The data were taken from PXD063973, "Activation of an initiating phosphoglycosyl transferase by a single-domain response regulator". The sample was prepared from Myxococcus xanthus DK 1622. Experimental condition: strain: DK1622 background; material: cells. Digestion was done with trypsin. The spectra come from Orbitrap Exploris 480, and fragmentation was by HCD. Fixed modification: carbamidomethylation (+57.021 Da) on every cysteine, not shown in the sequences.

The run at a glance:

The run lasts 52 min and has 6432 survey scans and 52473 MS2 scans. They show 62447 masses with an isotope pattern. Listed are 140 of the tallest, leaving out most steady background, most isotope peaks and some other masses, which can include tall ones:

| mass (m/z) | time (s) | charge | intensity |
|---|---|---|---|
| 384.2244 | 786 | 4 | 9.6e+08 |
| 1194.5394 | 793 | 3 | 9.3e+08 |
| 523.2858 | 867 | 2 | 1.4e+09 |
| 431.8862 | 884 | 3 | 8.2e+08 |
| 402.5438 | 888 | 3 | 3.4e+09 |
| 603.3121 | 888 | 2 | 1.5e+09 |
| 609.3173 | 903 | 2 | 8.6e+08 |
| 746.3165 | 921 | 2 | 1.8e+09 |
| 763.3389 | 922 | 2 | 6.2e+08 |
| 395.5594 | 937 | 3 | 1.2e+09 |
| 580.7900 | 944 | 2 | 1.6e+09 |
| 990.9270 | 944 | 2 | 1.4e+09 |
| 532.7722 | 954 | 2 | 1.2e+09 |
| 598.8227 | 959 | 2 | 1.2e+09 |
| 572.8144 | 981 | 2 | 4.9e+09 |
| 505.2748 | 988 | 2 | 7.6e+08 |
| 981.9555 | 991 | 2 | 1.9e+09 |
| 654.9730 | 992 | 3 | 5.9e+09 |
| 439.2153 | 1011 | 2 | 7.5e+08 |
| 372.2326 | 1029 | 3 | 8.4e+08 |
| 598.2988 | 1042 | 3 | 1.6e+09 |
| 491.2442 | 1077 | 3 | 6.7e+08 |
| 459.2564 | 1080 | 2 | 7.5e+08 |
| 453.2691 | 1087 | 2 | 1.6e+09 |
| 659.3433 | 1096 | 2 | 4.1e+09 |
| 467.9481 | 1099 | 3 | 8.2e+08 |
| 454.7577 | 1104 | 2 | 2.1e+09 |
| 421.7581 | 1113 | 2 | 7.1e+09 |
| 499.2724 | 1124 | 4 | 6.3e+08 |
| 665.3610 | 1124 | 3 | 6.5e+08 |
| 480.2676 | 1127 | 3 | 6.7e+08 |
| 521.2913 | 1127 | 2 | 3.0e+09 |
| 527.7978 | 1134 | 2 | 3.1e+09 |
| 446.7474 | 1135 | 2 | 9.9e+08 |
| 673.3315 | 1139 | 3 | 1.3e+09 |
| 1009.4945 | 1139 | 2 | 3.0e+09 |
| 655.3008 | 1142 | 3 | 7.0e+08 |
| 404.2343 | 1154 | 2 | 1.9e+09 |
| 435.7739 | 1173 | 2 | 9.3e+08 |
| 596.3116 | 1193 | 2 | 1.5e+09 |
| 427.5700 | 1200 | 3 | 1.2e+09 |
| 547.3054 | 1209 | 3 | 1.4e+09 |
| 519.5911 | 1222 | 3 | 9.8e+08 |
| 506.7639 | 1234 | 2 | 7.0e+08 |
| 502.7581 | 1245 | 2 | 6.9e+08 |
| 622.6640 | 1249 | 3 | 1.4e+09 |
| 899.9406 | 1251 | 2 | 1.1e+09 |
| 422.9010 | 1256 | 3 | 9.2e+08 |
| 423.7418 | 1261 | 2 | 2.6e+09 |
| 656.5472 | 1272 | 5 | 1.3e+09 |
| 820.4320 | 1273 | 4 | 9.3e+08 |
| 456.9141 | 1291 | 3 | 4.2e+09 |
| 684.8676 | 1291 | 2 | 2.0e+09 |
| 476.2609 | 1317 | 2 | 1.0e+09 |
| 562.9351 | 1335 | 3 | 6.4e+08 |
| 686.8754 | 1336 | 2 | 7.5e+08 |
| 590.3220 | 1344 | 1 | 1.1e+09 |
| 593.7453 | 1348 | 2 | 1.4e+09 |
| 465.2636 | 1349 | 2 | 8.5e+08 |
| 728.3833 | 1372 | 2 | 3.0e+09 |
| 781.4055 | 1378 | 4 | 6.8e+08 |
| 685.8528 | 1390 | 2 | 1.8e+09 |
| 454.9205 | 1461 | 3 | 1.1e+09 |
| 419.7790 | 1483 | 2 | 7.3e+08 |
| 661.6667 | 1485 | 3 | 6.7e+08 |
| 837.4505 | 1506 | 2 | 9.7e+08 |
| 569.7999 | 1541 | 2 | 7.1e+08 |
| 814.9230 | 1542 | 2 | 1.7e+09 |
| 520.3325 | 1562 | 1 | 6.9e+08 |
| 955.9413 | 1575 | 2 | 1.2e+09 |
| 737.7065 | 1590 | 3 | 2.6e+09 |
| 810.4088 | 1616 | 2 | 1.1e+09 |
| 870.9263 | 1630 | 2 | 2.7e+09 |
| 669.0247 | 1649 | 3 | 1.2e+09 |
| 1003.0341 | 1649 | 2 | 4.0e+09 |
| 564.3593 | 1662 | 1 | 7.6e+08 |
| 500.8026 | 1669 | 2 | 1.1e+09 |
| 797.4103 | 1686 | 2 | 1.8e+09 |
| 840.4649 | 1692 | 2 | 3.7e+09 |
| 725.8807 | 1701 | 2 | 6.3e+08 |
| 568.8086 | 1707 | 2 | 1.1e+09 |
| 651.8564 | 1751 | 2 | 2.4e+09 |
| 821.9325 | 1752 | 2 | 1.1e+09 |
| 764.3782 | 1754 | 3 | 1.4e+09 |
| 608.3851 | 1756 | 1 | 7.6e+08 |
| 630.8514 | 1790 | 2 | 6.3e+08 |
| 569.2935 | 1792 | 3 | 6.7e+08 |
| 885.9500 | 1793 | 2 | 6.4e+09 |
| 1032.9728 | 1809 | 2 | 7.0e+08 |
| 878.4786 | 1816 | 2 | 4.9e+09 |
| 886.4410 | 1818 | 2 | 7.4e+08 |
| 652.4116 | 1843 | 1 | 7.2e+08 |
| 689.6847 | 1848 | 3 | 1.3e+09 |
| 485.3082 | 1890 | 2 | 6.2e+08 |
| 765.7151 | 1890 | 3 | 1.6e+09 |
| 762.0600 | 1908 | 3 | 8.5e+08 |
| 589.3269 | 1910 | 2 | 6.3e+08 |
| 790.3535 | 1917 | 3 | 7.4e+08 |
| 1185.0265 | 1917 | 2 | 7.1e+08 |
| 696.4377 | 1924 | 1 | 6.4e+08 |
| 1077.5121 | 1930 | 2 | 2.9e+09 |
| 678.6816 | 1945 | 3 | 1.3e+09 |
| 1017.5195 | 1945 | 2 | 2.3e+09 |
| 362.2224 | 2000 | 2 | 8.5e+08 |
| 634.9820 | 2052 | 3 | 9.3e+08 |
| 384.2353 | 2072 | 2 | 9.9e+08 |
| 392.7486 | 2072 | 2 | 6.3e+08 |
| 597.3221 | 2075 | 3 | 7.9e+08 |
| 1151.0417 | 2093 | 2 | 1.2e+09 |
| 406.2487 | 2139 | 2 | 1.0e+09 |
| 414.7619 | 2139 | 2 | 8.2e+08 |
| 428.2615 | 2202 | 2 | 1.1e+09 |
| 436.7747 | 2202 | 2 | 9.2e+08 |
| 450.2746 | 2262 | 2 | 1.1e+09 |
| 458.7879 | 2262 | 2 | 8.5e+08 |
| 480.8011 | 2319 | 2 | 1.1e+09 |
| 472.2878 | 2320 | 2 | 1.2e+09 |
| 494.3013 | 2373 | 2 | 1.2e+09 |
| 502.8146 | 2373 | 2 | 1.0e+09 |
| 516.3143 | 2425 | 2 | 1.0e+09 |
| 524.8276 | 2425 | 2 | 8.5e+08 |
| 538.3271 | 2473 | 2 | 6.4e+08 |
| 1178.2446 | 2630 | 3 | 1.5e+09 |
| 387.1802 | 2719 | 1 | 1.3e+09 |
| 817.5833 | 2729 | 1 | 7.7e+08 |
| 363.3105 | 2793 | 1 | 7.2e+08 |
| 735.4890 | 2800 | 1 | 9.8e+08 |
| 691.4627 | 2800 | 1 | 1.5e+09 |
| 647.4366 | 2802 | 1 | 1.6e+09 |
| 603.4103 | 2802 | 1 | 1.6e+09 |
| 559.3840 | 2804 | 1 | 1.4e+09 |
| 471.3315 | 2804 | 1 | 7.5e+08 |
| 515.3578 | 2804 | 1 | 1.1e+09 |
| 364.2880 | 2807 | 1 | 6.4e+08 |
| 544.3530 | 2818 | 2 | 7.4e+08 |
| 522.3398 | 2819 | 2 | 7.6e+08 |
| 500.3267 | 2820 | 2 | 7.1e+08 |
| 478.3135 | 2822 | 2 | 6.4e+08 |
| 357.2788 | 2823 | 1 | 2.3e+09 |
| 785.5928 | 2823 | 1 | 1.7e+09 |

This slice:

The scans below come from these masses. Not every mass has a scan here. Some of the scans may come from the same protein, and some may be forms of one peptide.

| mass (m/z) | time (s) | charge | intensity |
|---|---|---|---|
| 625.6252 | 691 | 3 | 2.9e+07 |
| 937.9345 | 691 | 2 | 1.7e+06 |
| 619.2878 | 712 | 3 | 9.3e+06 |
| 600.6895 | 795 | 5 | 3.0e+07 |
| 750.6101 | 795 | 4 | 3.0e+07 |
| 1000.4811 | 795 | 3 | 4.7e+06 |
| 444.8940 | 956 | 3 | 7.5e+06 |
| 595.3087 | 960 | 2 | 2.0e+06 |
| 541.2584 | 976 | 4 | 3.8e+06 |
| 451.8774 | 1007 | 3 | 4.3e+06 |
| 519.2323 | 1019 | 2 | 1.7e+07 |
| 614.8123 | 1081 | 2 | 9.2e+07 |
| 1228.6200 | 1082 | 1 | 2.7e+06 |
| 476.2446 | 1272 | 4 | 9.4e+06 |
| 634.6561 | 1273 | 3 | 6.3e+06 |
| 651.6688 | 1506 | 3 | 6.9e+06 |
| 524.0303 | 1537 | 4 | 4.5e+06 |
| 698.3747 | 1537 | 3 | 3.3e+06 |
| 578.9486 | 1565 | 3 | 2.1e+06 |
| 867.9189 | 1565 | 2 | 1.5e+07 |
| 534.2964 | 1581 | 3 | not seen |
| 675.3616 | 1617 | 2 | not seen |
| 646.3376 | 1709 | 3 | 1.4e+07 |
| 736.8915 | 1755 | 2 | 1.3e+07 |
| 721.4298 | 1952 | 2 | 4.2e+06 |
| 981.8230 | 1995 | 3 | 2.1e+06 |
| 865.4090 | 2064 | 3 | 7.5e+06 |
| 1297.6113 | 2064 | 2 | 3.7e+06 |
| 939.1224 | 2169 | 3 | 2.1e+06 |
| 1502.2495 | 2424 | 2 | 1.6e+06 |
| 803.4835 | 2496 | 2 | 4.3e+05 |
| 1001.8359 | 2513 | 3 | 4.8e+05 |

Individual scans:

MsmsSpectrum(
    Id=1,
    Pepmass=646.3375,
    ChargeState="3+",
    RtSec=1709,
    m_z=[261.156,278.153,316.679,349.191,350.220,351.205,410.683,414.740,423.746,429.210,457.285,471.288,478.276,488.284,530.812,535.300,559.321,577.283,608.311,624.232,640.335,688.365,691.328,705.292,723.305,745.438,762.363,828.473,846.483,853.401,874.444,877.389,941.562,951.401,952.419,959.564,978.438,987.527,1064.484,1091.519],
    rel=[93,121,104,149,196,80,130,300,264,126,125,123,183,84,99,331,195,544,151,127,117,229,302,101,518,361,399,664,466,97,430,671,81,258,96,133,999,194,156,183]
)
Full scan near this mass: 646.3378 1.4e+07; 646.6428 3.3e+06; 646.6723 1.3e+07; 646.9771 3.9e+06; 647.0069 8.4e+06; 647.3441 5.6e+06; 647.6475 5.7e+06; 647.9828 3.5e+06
Best match: VHIQGPLTLTDANPMAMK
ID confidence: 0.99
Other candidates: none found
Fragment ions: 278.153 (y_2), 349.191 (y_3), 577.283 (y_5), 691.328 (y_6), 762.363 (y_7), 877.389 (y_8), 978.438 (y_9), 1091.519 (y_10), 350.220 (b_3), 478.276 (b_4), 535.300 (b_5), 316.679 (b_6++), 745.438 (b_7), 846.483 (b_8), 423.746 (b_8++), 959.564 (b_9), 530.812 (b_10++), 828.473 (b_8-H2O), 414.740 (b_8-H2O++), 941.562 (b_9-H2O), 471.288 (b_9-H2O++), 640.335 (parent-H2O+++)
Probably co-isolated: EHGEGGGVPMIWEAVQNK, 3+, precursor 646.64. Ions: 261.156 (y_2), 488.284 (y_4), 559.321 (y_5), 688.365 (y_6), 723.305 (b_8), 874.444 (y_7), 951.401 (b_10), 987.527 (y_8), 1064.484 (b_11)

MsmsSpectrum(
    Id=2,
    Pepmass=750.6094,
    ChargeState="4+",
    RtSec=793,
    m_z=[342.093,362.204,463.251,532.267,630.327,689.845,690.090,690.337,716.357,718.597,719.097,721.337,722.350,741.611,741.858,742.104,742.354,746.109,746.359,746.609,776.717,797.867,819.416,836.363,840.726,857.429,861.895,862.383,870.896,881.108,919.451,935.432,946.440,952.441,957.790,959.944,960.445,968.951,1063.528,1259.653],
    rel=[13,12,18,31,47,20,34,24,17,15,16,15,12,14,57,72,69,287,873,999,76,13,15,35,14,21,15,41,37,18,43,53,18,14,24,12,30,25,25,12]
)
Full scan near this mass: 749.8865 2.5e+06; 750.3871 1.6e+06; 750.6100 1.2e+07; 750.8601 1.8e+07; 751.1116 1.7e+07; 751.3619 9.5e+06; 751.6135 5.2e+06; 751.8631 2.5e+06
Best match: QDDANKPSLRGDEGQEPVKVDEETSQK
ID confidence: 0.99
Other candidates: none found
Fragment ions: 362.204 (y_3), 463.251 (y_4), 721.337 (y_6), 836.363 (y_7), 935.432 (y_8), 1063.528 (y_9), 532.267 (y_9++), 1259.653 (y_11), 630.327 (y_11++), 776.717 (y_21+++), 819.416 (y_22+++), 857.429 (y_23+++), 881.108 (y_24+++), 919.451 (y_25+++), 689.845 (y_25++++), 957.790 (y_26+++), 718.597 (y_26++++), 870.896 (b_16++), 968.951 (b_18++), 342.093 (b_3-NH3), 952.441 (b_9-NH3), 797.867 (b_15-NH3++), 861.895 (b_16-H2O++), 862.383 (b_16-NH3++), 959.944 (b_18-H2O++), 960.445 (b_18-NH3++), 746.109 (parent-H2O++++), 746.359 (parent-NH3++++), 690.090 (y_25++++ isotope), 690.337 (y_25++++ 2nd isotope), 746.609 (parent-NH3++++ isotope)

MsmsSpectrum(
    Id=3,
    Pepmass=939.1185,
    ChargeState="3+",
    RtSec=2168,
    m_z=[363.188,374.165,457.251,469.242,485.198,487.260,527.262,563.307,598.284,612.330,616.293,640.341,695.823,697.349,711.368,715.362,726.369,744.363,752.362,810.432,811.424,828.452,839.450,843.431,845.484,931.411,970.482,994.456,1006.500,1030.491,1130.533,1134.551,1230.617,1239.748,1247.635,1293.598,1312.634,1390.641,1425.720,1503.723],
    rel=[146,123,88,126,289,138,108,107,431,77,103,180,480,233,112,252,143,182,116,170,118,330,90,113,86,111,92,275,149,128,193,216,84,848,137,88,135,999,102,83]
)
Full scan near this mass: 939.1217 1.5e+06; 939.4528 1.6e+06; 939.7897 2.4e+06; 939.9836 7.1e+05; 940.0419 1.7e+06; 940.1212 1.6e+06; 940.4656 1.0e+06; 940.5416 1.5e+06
Best match: TGGATVEVIPSDGQLPYCMLYTVSEK
ID confidence: 0.99
Other candidates: none found
Fragment ions: 363.188 (y_3), 563.307 (y_5), 726.369 (y_6), 839.450 (y_7), 970.482 (y_8), 1130.533 (y_9), 1293.598 (y_10), 1390.641 (y_11), 695.823 (y_11++), 1503.723 (y_12), 752.362 (y_12++), 994.456 (y_17++), 487.260 (b_6), 616.293 (b_7), 715.362 (b_8), 828.452 (b_9), 1312.634 (b_14), 1425.720 (b_15), 469.242 (b_6-H2O), 598.284 (b_7-H2O), 697.349 (b_8-H2O), 810.432 (b_9-H2O), 485.198 (int. PSDGQ)
Probably co-isolated: TLAASWLQYVSEAGPGAR, 2+, precursor 938.98. Ions: 457.251 (y_5), 744.363 (y_8), 843.431 (y_9), 1006.500 (y_10), 1134.551 (y_11), 1247.635 (y_12)

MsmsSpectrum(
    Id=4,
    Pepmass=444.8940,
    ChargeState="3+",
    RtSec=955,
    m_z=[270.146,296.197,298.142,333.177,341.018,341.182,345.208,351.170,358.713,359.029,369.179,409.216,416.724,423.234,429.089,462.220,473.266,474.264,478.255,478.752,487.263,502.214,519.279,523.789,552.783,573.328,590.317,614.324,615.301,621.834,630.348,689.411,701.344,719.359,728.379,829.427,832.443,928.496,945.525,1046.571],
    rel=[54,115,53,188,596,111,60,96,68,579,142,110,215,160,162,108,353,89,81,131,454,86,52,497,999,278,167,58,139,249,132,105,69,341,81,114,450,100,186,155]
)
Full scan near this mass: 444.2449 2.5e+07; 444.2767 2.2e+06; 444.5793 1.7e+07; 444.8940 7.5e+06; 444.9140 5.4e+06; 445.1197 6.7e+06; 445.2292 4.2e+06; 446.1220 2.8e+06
Best match: DLMQENASLRR
ID confidence: 0.85
Other candidates: none found
Fragment ions: 358.713 (y_6++), 423.234 (y_7++), 487.263 (y_8++), 552.783 (y_9++), 478.255 (y_8-H2O++), 478.752 (y_8-NH3++)

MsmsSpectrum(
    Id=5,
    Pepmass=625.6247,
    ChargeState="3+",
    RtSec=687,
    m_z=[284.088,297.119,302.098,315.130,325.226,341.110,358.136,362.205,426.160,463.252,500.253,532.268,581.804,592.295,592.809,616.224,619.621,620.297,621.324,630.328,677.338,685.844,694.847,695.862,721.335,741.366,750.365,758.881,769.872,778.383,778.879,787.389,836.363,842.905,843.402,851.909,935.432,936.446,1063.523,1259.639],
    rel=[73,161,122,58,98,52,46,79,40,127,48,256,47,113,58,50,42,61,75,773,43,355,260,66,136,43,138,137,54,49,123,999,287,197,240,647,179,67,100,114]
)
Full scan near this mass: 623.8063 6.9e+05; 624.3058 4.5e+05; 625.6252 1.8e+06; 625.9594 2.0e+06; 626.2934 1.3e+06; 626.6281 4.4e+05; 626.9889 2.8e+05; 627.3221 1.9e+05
Compared with scan 2, this peptide measures about 1124.56 Da lighter. Recurring here: scan 2's y_4, y_6, y_7, y_8, y_9, y_9++, y_11 and y_11++.
Best match: GDEGQEPVKVDEETSQK
ID confidence: 0.99
Other candidates: none found
Fragment ions: 362.205 (y_3), 463.252 (y_4), 592.295 (y_5), 721.335 (y_6), 836.363 (y_7), 935.432 (y_8), 1063.523 (y_9), 532.268 (y_9++), 581.804 (y_10++), 1259.639 (y_11), 630.328 (y_11++), 694.847 (y_12++), 758.881 (y_13++), 787.389 (y_14++), 851.909 (y_15++), 302.098 (b_3), 616.224 (b_6), 621.324 (y_11-H2O++), 685.844 (y_12-H2O++), 750.365 (y_13-NH3++), 778.383 (y_14-H2O++), 778.879 (y_14-NH3++), 842.905 (y_15-H2O++), 843.402 (y_15-NH3++), 284.088 (b_3-H2O), 341.110 (b_4-H2O), 619.621 (parent-H2O+++), 297.119 (int. EGQ-H2O), 315.130 (int. EGQ), 325.226 (int. PVK)

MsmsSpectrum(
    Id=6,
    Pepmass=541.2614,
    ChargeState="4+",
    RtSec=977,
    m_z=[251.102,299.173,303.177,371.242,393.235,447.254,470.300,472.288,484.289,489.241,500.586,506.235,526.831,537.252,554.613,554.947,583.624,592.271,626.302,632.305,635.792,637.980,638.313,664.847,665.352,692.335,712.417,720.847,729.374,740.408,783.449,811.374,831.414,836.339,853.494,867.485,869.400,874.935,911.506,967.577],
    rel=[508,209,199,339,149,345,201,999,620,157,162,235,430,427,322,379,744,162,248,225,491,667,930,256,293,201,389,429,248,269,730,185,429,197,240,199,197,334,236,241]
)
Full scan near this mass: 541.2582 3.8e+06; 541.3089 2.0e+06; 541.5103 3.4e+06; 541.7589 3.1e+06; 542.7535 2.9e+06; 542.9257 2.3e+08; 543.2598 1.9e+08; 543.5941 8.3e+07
Best match: SYYSGFEGKQDDANKPSLR
ID confidence: 0.90
Other candidates: none found
Fragment ions: 472.288 (y_4), 393.235 (y_7++), 664.847 (y_12++), 729.374 (y_13++), 831.414 (y_15++), 554.613 (y_15+++), 874.935 (y_16++), 583.624 (y_16+++), 637.980 (y_17+++), 692.335 (y_18+++), 251.102 (b_2), 554.947 (y_15+++ isotope), 638.313 (y_17+++ isotope), 665.352 (y_12++ isotope)
Probably co-isolated: GLQAQNVRPV, 2+, precursor 541.31. Ions: 299.173 (b_3), 371.242 (y_3), 783.449 (y_7), 867.485 (b_8), 911.506 (y_8)

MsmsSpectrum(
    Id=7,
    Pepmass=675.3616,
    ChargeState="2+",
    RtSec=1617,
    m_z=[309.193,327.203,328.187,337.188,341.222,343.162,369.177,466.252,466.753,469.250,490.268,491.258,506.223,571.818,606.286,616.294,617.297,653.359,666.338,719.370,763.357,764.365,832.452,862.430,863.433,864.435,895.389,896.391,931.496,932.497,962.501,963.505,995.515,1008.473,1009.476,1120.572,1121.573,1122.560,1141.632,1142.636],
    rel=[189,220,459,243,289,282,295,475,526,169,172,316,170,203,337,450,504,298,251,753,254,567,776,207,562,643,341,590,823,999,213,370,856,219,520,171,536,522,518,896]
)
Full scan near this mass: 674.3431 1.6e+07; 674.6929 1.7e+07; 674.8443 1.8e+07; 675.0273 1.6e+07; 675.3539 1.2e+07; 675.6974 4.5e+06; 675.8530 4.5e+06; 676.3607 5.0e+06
Best match: GPSLYIIDASTGR
ID confidence: 0.90
Other candidates: none found
Fragment ions: 491.258 (y_5), 606.286 (y_6), 719.370 (y_7), 832.452 (y_8), 995.515 (y_9), 337.188 (b_4-H2O)

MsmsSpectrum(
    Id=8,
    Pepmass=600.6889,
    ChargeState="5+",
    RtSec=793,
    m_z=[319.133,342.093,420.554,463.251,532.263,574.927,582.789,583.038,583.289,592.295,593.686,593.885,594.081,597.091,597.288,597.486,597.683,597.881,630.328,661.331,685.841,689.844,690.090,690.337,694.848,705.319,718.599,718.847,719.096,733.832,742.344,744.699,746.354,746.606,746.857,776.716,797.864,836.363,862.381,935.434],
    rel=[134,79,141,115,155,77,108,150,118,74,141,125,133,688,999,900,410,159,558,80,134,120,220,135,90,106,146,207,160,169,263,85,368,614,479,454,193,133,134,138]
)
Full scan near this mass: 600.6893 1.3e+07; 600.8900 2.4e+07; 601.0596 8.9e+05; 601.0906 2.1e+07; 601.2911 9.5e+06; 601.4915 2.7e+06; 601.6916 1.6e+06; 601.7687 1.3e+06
The same neutral mass as scan 2, in a different charge state and at about the same time. Shared peaks include scan 2's y_4, y_7, y_8, y_9++, y_11++ and y_21+++.
Best match: QDDANKPSLRGDEGQEPVKVDEETSQK
ID confidence: 0.90
Other candidates: none found
Fragment ions: 463.251 (y_4), 592.295 (y_5), 836.363 (y_7), 935.434 (y_8), 532.263 (y_9++), 630.328 (y_11++), 420.554 (y_11+++), 694.848 (y_12++), 776.716 (y_21+++), 742.344 (b_14++), 685.841 (y_12-H2O++), 342.093 (b_3-NH3), 582.789 (b_11-H2O++), 583.289 (b_11-NH3++), 705.319 (b_13-NH3++), 733.832 (b_14-NH3++), 797.864 (b_15-NH3++), 862.381 (b_16-NH3++), 597.091 (parent-H2O^5), 597.288 (parent-NH3^5), 597.486 (parent-NH3^5 isotope), 597.683 (parent-NH3^5 2nd isotope), 597.881 (parent-NH3^5 3rd isotope)

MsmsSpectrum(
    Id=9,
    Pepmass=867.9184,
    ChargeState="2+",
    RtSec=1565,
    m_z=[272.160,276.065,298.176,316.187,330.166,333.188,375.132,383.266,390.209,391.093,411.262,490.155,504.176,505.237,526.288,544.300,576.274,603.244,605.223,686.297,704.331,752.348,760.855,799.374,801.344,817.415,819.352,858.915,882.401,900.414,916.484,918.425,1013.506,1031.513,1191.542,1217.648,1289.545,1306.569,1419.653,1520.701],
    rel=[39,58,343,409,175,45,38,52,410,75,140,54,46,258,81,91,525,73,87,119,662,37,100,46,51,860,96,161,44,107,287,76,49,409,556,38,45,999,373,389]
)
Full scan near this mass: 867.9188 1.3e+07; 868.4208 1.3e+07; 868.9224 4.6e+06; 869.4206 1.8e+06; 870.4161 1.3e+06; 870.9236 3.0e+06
Best match: TLTLDCDVLQADGGTR
ID confidence: 0.95
Other candidates: none found
Fragment ions: 333.188 (y_3), 390.209 (y_4), 505.237 (y_5), 576.274 (y_6), 817.415 (y_8), 916.484 (y_9), 1191.542 (y_11), 1306.569 (y_12), 1419.653 (y_13), 1520.701 (y_14), 760.855 (y_14++), 316.187 (b_3), 544.300 (b_5), 704.331 (b_6), 819.352 (b_7), 918.425 (b_8), 1031.513 (b_9), 1289.545 (y_12-NH3), 752.348 (y_14-NH3++), 298.176 (b_3-H2O), 411.262 (b_4-H2O), 526.288 (b_5-H2O), 801.344 (b_7-H2O), 900.414 (b_8-H2O), 1013.506 (b_9-H2O), 858.915 (parent-H2O++), 276.065 (int. DC), 330.166 (int. TLD), 375.132 (int. CDV), 391.093 (int. DCD), 504.176 (int. LDCD)

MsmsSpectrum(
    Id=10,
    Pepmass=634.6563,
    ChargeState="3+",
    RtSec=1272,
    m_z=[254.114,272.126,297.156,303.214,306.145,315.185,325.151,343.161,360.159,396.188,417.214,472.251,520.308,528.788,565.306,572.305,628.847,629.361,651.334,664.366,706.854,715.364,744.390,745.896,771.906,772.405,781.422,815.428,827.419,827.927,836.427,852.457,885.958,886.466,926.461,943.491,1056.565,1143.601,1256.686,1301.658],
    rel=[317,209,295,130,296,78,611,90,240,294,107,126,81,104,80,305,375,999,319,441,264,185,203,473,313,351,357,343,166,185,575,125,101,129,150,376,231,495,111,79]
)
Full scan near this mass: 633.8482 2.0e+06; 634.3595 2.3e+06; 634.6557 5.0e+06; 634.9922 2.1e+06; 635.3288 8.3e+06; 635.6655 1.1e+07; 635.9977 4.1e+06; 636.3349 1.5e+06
Best match: MVELQGTAEHQLFDRK
ID confidence: 0.99
Other candidates: none found
Fragment ions: 303.214 (y_2), 565.306 (y_4), 1143.601 (y_9), 572.305 (y_9++), 1301.658 (y_11), 651.334 (y_11++), 715.364 (y_12++), 771.906 (y_13++), 836.427 (y_14++), 885.958 (y_15++), 360.159 (b_3), 706.854 (y_12-NH3++), 827.419 (y_14-H2O++), 772.405 (y_13++ isotope), 827.927 (y_14-H2O++ isotope), 886.466 (y_15++ isotope)

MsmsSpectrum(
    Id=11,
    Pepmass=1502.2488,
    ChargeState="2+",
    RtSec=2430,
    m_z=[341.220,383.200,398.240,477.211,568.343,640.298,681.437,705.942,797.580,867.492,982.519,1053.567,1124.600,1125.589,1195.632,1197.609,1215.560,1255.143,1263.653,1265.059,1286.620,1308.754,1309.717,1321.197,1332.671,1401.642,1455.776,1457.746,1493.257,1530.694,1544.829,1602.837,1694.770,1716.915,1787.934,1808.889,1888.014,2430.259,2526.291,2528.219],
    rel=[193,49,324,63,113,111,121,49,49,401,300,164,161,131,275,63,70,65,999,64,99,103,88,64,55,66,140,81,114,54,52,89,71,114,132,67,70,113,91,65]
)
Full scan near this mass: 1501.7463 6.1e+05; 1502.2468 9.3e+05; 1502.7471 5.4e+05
Best match: AAGYNPPTTQDVANFFIAAAN[Deamidated]GELGIGPPK with an M+1 precursor
ID confidence: 0.90
Other candidates: none found
Fragment ions: 341.220 (y_3), 398.240 (y_4), 568.343 (y_6), 681.437 (y_7), 867.492 (y_9), 982.519 (y_10), 1053.567 (y_11), 1124.600 (y_12), 1195.632 (y_13), 1455.776 (y_15), 1602.837 (y_16), 1716.915 (y_17), 1787.934 (y_18), 2526.291 (y_25), 1263.653 (y_25++), 477.211 (b_5), 1215.560 (b_12), 1286.620 (b_13), 1694.770 (b_16), 1255.143 (y_25-NH3++), 1530.694 (b_15-NH3), 1493.257 (parent-NH3++), 640.298 (int. PPTTQD)

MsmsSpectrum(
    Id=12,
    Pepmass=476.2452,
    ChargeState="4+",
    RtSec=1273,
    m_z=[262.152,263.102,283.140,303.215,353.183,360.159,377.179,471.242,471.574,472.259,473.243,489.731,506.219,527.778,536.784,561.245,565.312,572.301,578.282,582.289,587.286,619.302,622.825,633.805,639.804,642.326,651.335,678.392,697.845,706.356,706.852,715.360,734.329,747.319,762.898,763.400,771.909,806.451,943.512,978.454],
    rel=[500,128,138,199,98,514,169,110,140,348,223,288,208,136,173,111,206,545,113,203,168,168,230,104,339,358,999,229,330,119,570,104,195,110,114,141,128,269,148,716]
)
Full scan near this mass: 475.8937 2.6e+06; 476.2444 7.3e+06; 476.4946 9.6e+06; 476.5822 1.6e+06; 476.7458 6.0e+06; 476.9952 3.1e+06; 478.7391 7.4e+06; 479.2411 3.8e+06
Same neutral mass as scan 10, at another charge and at about the same time. Recurring here: scan 10's b_3, y_2, y_4, y_9++, y_11++, y_12++ and y_13++.
Best match: MVELQGTAEHQLFDRK
ID confidence: 0.99
Other candidates: none found
Fragment ions: 303.215 (y_2), 565.312 (y_4), 678.392 (y_5), 806.451 (y_6), 943.512 (y_7), 472.259 (y_7++), 536.784 (y_8++), 572.301 (y_9++), 622.825 (y_10++), 651.335 (y_11++), 715.360 (y_12++), 771.909 (y_13++), 360.159 (b_3), 473.243 (b_4), 527.778 (y_8-H2O++), 642.326 (y_11-H2O++), 706.356 (y_12-H2O++), 706.852 (y_12-NH3++), 762.898 (y_13-H2O++), 763.400 (y_13-NH3++), 263.102 (int. FD)

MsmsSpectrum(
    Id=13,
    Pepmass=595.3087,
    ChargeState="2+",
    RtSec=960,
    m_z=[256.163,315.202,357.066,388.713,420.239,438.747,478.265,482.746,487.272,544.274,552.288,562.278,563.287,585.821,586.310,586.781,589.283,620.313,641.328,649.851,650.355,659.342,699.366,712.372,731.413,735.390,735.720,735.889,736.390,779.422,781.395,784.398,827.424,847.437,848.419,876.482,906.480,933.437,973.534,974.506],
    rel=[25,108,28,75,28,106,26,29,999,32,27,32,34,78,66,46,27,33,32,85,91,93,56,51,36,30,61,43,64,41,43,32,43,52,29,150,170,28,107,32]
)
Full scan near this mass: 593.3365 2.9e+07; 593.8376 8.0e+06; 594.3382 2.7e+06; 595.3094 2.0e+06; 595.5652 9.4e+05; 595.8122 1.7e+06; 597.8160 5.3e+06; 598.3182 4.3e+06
Best match: TDPPTTYVPAK
ID confidence: 0.90
Other candidates: none found
Fragment ions: 315.202 (y_3), 779.422 (y_7), 876.482 (y_8), 438.747 (y_8++), 973.534 (y_9), 487.272 (y_9++), 478.265 (y_9-H2O++), 659.342 (int. PPTTYV)

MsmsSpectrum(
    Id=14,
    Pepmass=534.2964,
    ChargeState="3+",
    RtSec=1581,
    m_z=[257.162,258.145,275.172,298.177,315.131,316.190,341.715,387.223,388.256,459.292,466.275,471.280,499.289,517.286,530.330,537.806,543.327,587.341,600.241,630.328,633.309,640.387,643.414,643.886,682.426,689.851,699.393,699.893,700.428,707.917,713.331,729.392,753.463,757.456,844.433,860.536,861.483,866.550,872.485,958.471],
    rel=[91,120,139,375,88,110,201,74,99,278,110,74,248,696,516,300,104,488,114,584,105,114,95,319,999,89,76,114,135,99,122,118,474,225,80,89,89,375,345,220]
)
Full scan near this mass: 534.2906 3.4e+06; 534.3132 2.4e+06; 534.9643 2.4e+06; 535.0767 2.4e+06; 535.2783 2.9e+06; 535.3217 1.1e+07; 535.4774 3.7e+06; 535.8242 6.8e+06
Best match: KALDAMVDGGLAAIQK
ID confidence: 0.99
Other candidates: none found
Fragment ions: 275.172 (y_2), 388.256 (y_3), 459.292 (y_4), 530.330 (y_5), 643.414 (y_6), 700.428 (y_7), 757.456 (y_8), 872.485 (y_9), 499.289 (b_5), 630.328 (b_6), 729.392 (b_7), 844.433 (b_8), 958.471 (b_10), 257.162 (y_2-H2O), 258.145 (y_2-NH3)

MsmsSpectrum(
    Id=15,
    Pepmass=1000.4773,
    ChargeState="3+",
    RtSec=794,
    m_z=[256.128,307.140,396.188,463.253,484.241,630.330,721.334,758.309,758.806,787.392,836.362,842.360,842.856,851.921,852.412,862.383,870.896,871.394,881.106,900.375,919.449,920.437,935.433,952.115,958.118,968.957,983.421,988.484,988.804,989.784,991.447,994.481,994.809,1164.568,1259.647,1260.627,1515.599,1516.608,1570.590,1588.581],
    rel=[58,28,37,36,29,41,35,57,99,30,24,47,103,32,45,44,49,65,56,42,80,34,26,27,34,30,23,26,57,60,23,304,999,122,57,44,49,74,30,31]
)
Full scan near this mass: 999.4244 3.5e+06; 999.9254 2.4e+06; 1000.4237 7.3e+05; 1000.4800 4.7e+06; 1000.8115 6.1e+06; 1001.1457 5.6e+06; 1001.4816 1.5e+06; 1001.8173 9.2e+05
Same neutral mass as scan 2, in a different charge state and at about the same time. Recurring here: that scan's y_4, y_6, y_7, y_8, y_11, y_11++, y_24+++ and y_25+++.
Best match: QDDANKPSLRGDEGQEPVKVDEETSQK
ID confidence: 0.90
Other candidates: none found
Fragment ions: 463.253 (y_4), 721.334 (y_6), 836.362 (y_7), 935.433 (y_8), 1259.647 (y_11), 630.330 (y_11++), 787.392 (y_14++), 851.921 (y_15++), 1164.568 (y_21++), 881.106 (y_24+++), 919.449 (y_25+++), 870.896 (b_16++), 968.957 (b_18++), 862.383 (b_16-NH3++), 994.481 (parent-H2O+++), 994.809 (parent-NH3+++), 871.394 (b_16++ isotope)

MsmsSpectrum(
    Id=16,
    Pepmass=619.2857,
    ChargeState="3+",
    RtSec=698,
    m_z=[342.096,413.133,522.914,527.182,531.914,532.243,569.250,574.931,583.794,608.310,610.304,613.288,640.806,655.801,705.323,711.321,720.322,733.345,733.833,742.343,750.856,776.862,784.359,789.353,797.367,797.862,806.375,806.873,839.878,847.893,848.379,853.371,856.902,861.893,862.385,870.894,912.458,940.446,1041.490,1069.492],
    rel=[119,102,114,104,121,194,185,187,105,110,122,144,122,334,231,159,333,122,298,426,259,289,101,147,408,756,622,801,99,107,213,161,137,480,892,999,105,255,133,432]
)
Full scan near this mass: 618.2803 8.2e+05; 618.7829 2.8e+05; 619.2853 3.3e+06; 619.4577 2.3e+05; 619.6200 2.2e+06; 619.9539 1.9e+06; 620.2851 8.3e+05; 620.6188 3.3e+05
Best match: QDDANKPSLRGDEGQEP
ID confidence: 0.85
Other candidates: none found
Fragment ions: 806.873 (y_15++), 742.343 (b_14++), 806.375 (b_15++), 870.894 (b_16++), 1069.492 (y_10-H2O), 342.096 (b_3-NH3), 413.133 (b_4-NH3), 527.182 (b_5-NH3), 640.806 (b_12-NH3++), 705.323 (b_13-NH3++), 733.345 (b_14-H2O++), 733.833 (b_14-NH3++), 797.367 (b_15-H2O++), 797.862 (b_15-NH3++), 861.893 (b_16-H2O++), 862.385 (b_16-NH3++), 613.288 (parent-H2O+++)

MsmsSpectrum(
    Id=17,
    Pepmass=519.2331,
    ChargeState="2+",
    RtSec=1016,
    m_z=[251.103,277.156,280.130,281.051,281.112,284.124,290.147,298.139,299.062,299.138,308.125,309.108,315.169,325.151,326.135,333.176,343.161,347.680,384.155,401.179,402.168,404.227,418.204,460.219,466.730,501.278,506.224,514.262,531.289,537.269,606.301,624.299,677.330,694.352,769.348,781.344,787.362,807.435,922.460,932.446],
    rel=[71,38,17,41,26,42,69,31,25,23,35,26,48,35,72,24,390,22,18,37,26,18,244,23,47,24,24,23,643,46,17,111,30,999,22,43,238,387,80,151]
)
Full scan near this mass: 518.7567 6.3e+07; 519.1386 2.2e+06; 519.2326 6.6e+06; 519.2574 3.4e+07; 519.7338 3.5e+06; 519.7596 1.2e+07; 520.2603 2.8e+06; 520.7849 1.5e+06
Best match: SYYSGFEGK
ID confidence: 0.90
Other candidates: none found
Fragment ions: 333.176 (y_3), 537.269 (y_5), 624.299 (y_6), 787.362 (y_7), 251.103 (b_2), 315.169 (y_3-H2O), 769.348 (y_7-H2O)

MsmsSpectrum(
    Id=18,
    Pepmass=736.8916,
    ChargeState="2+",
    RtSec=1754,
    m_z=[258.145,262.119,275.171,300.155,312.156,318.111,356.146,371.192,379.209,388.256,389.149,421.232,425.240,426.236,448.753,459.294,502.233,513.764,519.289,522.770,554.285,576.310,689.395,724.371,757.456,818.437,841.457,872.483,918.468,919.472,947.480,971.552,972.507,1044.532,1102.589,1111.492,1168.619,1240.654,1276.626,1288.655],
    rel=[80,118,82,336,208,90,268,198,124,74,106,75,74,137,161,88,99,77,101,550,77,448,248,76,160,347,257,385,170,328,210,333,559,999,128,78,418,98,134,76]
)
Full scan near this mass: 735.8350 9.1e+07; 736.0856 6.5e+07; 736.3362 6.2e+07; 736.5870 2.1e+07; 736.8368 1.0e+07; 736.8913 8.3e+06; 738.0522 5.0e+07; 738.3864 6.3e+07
Against scan 14, the neutral mass is about 128.10 Da lighter. The peaks in common include scan 14's y_2, y_3, y_4, y_8 and y_9. Shifted by that mass: that scan's b_5 to 371.192 (b_4 here), b_6 to 502.233 (b_5 here).
Best match: ALDAMVDGGLAAIQK
ID confidence: 0.99
Other candidates: none found
Fragment ions: 275.171 (y_2), 388.256 (y_3), 459.294 (y_4), 757.456 (y_8), 872.483 (y_9), 971.552 (y_10), 1102.589 (y_11), 1288.655 (y_13), 300.155 (b_3), 371.192 (b_4), 502.233 (b_5), 258.145 (y_2-NH3), 318.111 (int. DAM)

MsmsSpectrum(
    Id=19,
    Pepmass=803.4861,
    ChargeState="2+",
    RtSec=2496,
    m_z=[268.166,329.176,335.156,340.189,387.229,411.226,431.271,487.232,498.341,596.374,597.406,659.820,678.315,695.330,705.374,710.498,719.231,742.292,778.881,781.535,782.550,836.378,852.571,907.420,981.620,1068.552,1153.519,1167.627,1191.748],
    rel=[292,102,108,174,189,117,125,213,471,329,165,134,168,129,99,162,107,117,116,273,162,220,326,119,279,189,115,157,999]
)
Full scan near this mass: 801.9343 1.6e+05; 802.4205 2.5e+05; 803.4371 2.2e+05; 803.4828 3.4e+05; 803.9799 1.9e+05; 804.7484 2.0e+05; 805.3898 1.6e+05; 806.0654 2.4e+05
Best match: LTAEPLEAALVPLLR
ID confidence: 0.99
Other candidates: none found
Fragment ions: 498.341 (y_4), 597.406 (y_5), 710.498 (y_6), 781.535 (y_7), 852.571 (y_8), 981.620 (y_9), 1191.748 (y_11), 596.374 (y_11++), 268.166 (b_3-H2O), 340.189 (int. EPL), 411.226 (int. AEPL)

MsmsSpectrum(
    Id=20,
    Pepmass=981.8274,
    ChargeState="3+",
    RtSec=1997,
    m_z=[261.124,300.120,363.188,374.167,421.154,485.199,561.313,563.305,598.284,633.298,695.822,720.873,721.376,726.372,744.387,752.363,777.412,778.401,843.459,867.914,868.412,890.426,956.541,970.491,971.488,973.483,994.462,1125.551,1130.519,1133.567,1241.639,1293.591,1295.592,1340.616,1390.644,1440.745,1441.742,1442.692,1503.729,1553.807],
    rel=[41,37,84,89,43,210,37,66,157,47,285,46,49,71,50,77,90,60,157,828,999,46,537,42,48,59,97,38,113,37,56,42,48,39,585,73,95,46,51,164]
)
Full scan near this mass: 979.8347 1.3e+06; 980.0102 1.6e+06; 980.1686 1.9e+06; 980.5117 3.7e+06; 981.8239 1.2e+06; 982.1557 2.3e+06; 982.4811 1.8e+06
Compared with scan 3, the neutral mass is about 128.13 Da heavier. The peaks in common include scan 3's y_8, y_9, y_10, y_11, y_11++, y_12, y_12++ and y_17++. Moved by the same mass: scan 3's b_14 to 1440.745 (b_15 here).
Best match: KTGGATVEVIPSDGQLPYCMLYTVSEK
ID confidence: 0.90
Other candidates: none found
Fragment ions: 363.188 (y_3), 563.305 (y_5), 726.372 (y_6), 970.491 (y_8), 1130.519 (y_9), 1293.591 (y_10), 1390.644 (y_11), 695.822 (y_11++), 1503.729 (y_12), 752.363 (y_12++), 994.462 (y_17++), 744.387 (b_8), 843.459 (b_9), 956.541 (b_10), 1440.745 (b_15), 720.873 (b_15++), 1553.807 (b_16), 777.412 (b_16++), 261.124 (int. PY), 300.120 (int. PSD), 421.154 (int. PYC), 485.199 (int. PSDGQ), 598.284 (int. PSDGQL), 721.376 (b_15++ isotope), 971.488 (y_8 isotope), 1441.742 (b_15 isotope)

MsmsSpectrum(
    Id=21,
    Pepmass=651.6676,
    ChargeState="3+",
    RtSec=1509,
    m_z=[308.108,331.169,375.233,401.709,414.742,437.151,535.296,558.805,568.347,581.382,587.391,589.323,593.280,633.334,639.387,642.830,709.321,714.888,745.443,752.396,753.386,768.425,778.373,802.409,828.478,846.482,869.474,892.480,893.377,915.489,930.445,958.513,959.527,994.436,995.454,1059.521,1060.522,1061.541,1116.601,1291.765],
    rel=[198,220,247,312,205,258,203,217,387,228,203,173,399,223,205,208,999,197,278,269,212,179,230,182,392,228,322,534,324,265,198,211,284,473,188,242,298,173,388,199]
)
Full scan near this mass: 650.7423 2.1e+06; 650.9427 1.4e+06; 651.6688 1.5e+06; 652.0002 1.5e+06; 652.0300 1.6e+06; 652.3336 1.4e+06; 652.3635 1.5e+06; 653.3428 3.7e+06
Best match: VHIQGPLTLTDANPM[Oxidation]AMK
ID confidence: 0.45
Other candidates: VHIQGPLTLTDANPMAM[Oxidation]K (0.45)
Positional isomers that this scan does not fully resolve.
Fragment ions (first sequence): 593.280 (y_5), 778.373 (y_7), 893.377 (y_8), 994.436 (y_9), 802.409 (y_15++), 535.296 (b_5), 745.443 (b_7), 846.482 (b_8), 828.478 (b_8-H2O), 414.742 (b_8-H2O++)

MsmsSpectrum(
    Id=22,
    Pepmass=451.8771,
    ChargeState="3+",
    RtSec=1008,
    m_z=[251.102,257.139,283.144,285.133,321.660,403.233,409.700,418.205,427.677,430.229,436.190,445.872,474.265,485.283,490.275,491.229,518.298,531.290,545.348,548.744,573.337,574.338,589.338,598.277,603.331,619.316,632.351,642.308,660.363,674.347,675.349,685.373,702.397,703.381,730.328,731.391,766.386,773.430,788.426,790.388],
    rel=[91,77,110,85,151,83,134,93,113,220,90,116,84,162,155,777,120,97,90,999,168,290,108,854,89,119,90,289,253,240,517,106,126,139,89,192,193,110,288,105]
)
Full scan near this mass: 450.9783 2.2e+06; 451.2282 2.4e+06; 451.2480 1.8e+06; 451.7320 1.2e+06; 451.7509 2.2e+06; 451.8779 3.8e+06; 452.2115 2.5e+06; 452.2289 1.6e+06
Best match: GTVDYAWDRDR
ID confidence: 0.90
Other candidates: none found
Fragment ions: 409.700 (y_6++), 491.229 (y_7++), 548.744 (y_8++), 598.277 (y_9++), 730.328 (y_5-NH3), 445.872 (parent-H2O+++)

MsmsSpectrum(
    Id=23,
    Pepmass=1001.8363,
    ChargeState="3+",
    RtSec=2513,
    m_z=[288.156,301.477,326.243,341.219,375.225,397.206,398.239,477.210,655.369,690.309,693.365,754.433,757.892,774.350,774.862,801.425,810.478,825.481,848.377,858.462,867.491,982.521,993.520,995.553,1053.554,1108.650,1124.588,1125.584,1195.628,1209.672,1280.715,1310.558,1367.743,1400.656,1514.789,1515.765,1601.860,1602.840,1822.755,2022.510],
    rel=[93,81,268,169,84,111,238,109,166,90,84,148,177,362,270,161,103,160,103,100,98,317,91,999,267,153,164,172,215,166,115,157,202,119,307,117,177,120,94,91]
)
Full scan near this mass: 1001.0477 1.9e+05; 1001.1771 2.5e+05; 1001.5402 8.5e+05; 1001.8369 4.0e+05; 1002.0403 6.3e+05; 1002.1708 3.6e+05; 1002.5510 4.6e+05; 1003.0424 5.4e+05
Best match: AAGYNPPTTQDVANFFIAAAN[Deamidated]GELGIGPPK with an M+1 precursor
ID confidence: 0.90
Other candidates: none found
Fragment ions: 341.219 (y_3), 398.239 (y_4), 810.478 (y_8), 867.491 (y_9), 982.521 (y_10), 1053.554 (y_11), 1124.588 (y_12), 1195.628 (y_13), 1602.840 (y_16), 477.210 (b_5), 1400.656 (b_14), 397.206 (int. PPTT), 1125.584 (y_12 isotope)

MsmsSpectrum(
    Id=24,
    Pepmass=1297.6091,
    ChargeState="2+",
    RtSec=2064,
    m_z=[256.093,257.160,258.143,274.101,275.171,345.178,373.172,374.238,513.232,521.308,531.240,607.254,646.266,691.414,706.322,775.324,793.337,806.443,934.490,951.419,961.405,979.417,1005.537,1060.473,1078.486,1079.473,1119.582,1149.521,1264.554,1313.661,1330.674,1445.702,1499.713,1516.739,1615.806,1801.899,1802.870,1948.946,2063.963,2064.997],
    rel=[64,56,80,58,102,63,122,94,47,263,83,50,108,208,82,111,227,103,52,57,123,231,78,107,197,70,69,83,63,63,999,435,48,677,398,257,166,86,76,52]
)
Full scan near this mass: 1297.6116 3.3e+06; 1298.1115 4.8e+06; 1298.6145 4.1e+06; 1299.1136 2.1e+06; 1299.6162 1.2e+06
Best match: DTGVSADFWVADPNNAQDGIFVQK
ID confidence: 0.99
Other candidates: none found
Fragment ions: 275.171 (y_2), 374.238 (y_3), 521.308 (y_4), 691.414 (y_6), 806.443 (y_7), 934.490 (y_8), 1005.537 (y_9), 1119.582 (y_10), 1330.674 (y_12), 1445.702 (y_13), 1516.739 (y_14), 1615.806 (y_15), 1801.899 (y_16), 1948.946 (y_17), 2063.963 (y_18), 274.101 (b_3), 373.172 (b_4), 531.240 (b_6), 646.266 (b_7), 793.337 (b_8), 979.417 (b_9), 1078.486 (b_10), 1149.521 (b_11), 1264.554 (b_12), 257.160 (y_2-H2O), 258.143 (y_2-NH3), 1313.661 (y_12-NH3), 1499.713 (y_14-NH3), 256.093 (b_3-H2O), 513.232 (b_6-H2O), 775.324 (b_8-H2O), 961.405 (b_9-H2O), 1060.473 (b_10-H2O), 345.178 (a_4), 951.419 (a_9)

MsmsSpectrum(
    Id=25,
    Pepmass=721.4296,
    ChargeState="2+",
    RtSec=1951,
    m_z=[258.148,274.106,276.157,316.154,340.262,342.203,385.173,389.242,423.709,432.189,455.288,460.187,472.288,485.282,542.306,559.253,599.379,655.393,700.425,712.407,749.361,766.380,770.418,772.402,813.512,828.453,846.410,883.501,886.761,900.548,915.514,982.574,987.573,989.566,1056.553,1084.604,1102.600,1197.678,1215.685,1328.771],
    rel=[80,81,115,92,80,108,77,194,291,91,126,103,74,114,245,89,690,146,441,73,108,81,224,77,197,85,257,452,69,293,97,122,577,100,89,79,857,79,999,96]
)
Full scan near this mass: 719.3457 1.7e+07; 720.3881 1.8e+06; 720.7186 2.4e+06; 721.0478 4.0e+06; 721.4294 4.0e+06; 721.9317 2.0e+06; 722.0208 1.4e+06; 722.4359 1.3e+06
Best match: ILLDSSLTPIIEK
ID confidence: 0.99
Other candidates: none found
Fragment ions: 276.157 (y_2), 389.242 (y_3), 599.379 (y_5), 700.425 (y_6), 813.512 (y_7), 900.548 (y_8), 987.573 (y_9), 1102.600 (y_10), 1215.685 (y_11), 1328.771 (y_12), 340.262 (b_3), 455.288 (b_4), 258.148 (y_2-H2O), 342.203 (y_6-NH3++), 485.282 (y_9-H2O++), 1084.604 (y_10-H2O), 1197.678 (y_11-H2O), 316.154 (int. LDS)

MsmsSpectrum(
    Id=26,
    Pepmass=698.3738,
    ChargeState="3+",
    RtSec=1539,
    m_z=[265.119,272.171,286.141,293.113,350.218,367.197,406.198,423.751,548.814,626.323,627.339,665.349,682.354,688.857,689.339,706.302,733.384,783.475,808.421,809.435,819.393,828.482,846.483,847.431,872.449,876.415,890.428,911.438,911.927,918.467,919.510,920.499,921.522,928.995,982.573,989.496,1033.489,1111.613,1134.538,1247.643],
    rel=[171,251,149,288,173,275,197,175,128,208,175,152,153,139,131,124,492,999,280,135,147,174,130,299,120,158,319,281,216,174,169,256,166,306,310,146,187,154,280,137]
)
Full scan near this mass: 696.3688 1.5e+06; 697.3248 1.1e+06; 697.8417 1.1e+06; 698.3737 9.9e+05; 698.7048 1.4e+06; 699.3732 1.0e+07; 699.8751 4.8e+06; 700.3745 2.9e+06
Against scan 1, the neutral mass is about 156.11 Da heavier. Recurring here: scan 1's b_3, b_8 and b_8++. Moved by the same mass: scan 1's y_5 to 733.384 (y_6 here), y_6 to 847.431 (y_7 here), y_7 to 918.467 (y_8 here), y_8 to 1033.489 (y_9 here), y_9 to 1134.538 (y_10 here).
Best match: VHIQGPLTLTDANPMAMKR
ID confidence: 0.99
Other candidates: none found
Fragment ions: 733.384 (y_6), 367.197 (y_6++), 847.431 (y_7), 918.467 (y_8), 1033.489 (y_9), 1134.538 (y_10), 1247.643 (y_11), 808.421 (y_15++), 872.449 (y_16++), 928.995 (y_17++), 665.349 (y_18+++), 350.218 (b_3), 846.483 (b_8), 423.751 (b_8++), 828.482 (b_8-H2O)

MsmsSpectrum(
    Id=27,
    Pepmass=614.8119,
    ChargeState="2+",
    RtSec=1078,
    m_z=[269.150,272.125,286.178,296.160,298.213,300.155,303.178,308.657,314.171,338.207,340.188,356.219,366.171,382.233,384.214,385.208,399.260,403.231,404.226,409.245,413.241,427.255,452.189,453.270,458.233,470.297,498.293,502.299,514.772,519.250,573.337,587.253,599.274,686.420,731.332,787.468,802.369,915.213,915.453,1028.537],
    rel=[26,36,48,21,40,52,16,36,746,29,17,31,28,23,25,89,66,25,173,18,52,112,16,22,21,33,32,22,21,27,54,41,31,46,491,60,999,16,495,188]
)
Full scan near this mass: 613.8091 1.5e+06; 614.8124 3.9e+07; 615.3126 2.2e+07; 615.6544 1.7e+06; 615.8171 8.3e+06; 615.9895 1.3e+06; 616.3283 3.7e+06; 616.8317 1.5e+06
Best match: AELLADPDTQR
ID confidence: 0.99
Other candidates: none found
Fragment ions: 303.178 (y_2), 404.226 (y_3), 519.250 (y_4), 308.657 (y_5++), 731.332 (y_6), 366.171 (y_6++), 802.369 (y_7), 915.453 (y_8), 458.233 (y_8++), 1028.537 (y_9), 514.772 (y_9++), 314.171 (b_3), 427.255 (b_4), 498.293 (b_5), 599.274 (y_5-NH3), 296.160 (b_3-H2O), 409.245 (b_4-H2O), 286.178 (a_3), 399.260 (a_4), 470.297 (a_5), 298.213 (int. LLA), 300.155 (int. LAD), 338.207 (int. ELL-H2O), 356.219 (int. ELL), 413.241 (int. LLAD)

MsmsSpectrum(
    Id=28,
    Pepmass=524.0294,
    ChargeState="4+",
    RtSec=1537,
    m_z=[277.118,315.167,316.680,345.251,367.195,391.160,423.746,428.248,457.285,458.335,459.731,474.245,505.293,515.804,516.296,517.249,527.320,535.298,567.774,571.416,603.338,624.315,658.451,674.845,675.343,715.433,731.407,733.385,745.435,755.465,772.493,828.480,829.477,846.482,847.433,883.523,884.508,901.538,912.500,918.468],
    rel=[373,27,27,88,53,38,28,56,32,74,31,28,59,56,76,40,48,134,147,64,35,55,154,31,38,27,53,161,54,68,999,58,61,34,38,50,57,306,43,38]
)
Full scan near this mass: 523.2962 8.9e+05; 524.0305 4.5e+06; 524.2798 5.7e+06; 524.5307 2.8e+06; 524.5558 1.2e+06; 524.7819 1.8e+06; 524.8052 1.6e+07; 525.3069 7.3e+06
The same neutral mass as scan 26, in a different charge state and at about the same time. The peaks in common include that scan's b_8, b_8++, y_6, y_6++, y_7 and y_8.
Best match: VHIQGPLTLTDANPMAMKR
ID confidence: 0.99
Other candidates: none found
Fragment ions: 505.293 (y_4), 733.385 (y_6), 367.195 (y_6++), 847.433 (y_7), 918.468 (y_8), 459.731 (y_8++), 517.249 (y_9++), 567.774 (y_10++), 624.315 (y_11++), 674.845 (y_12++), 535.298 (b_5), 316.680 (b_6++), 745.435 (b_7), 846.482 (b_8), 423.746 (b_8++), 828.480 (b_8-H2O), 675.343 (y_12++ isotope), 829.477 (b_8-H2O isotope)

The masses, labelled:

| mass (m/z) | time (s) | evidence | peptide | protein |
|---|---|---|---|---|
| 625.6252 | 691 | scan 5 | GDEGQEPVKVDEETSQK | Uncharacterized protein (Q1D2X9) |
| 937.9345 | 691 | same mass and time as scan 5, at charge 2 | GDEGQEPVKVDEETSQK | Uncharacterized protein (Q1D2X9) |
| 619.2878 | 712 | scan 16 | QDDANKPSLRGDEGQEP | Uncharacterized protein (Q1D2X9) |
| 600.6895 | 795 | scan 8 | QDDANKPSLRGDEGQEPVKVDEETSQK | Uncharacterized protein (Q1D2X9) |
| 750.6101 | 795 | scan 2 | QDDANKPSLRGDEGQEPVKVDEETSQK | Uncharacterized protein (Q1D2X9) |
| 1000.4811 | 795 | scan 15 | QDDANKPSLRGDEGQEPVKVDEETSQK | Uncharacterized protein (Q1D2X9) |
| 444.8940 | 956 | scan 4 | DLMQENASLRR | - |
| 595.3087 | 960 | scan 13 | TDPPTTYVPAK | Uncharacterized protein (Q1D959) |
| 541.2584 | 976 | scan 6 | SYYSGFEGKQDDANKPSLR | Uncharacterized protein (Q1D2X9) |
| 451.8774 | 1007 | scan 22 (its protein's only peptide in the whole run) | GTVDYAWDRDR | Potassium binding protein Kbp (A0A7Y4IHI3) (rests on one peptide) |
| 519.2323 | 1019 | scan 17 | SYYSGFEGK | Uncharacterized protein (Q1D2X9) |
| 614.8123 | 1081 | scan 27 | AELLADPDTQR | Uncharacterized protein (Q1D2X9) |
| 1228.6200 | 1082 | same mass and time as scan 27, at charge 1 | AELLADPDTQR | Uncharacterized protein (Q1D2X9) |
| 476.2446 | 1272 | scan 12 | MVELQGTAEHQLFDRK | rph |
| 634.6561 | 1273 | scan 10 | MVELQGTAEHQLFDRK | rph |
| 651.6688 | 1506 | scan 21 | VHIQGPLTLTDANPM[Oxidation]AMK (site uncertain) | Uncharacterized protein (Q1D959) |
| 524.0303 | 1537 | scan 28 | VHIQGPLTLTDANPMAMKR | Uncharacterized protein (Q1D959) |
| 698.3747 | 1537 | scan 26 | VHIQGPLTLTDANPMAMKR | Uncharacterized protein (Q1D959) |
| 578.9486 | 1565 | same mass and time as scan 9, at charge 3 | TLTLDCDVLQADGGTR | rph |
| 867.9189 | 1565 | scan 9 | TLTLDCDVLQADGGTR | rph |
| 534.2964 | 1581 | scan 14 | KALDAMVDGGLAAIQK | rph |
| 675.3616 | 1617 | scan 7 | GPSLYIIDASTGR | HD domain protein (Q1CZT6) |
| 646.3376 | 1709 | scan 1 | VHIQGPLTLTDANPMAMK | Uncharacterized protein (Q1D959) |
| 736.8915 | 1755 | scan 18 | ALDAMVDGGLAAIQK | rph |
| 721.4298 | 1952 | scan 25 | ILLDSSLTPIIEK | HD domain protein (Q1CZT6) |
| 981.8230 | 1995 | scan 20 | KTGGATVEVIPSDGQLPYCMLYTVSEK | Uncharacterized protein (Q1D0Q6) |
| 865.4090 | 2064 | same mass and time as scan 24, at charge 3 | DTGVSADFWVADPNNAQDGIFVQK | Uncharacterized protein (Q1D959) |
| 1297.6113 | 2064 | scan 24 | DTGVSADFWVADPNNAQDGIFVQK | Uncharacterized protein (Q1D959) |
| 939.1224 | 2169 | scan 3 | TGGATVEVIPSDGQLPYCMLYTVSEK | Uncharacterized protein (Q1D0Q6) |
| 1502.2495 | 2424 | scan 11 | AAGYNPPTTQDVANFFIAAAN[Deamidated]GELGIGPPK with an M+1 precursor | Uncharacterized protein (Q1D2X9) |
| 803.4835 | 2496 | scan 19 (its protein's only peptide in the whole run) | LTAEPLEAALVPLLR | Glycosyltransferase subfamily 4-like N-terminal domain-containing protein (Q1DDH9) (rests on one peptide) |
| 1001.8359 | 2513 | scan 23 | AAGYNPPTTQDVANFFIAAAN[Deamidated]GELGIGPPK with an M+1 precursor | Uncharacterized protein (Q1D2X9) |

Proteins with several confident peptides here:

- Scans 1, 13, 21, 24, 26 and 28: 4 peptides of Uncharacterized protein (MXAN_2595, Q1D959). These scans cover residues 108-131, 134-144 and 226-244 of its 370 residues.
- Scans 2, 5, 6, 8, 11, 15, 16, 17, 23 and 27: 7 peptides of Uncharacterized protein (MXAN_4833, Q1D2X9). These scans cover residues 17-27 and 66-131 of its 144 residues.
- Scans 3 and 20: 2 peptides of Uncharacterized protein (MXAN_5628, Q1D0Q6). These scans cover residues 89-115 of its 246 residues.
- Scans 7 and 25: 2 peptides of HD domain protein (MXAN_5950, Q1CZT6). These scans cover residues 137-149 and 372-384 of its 431 residues.
- Scans 9, 10, 12, 14 and 18: 4 peptides of Ribonuclease PH (rph, Q1DAT4). These scans cover residues 111-126 and 197-227 of its 237 residues.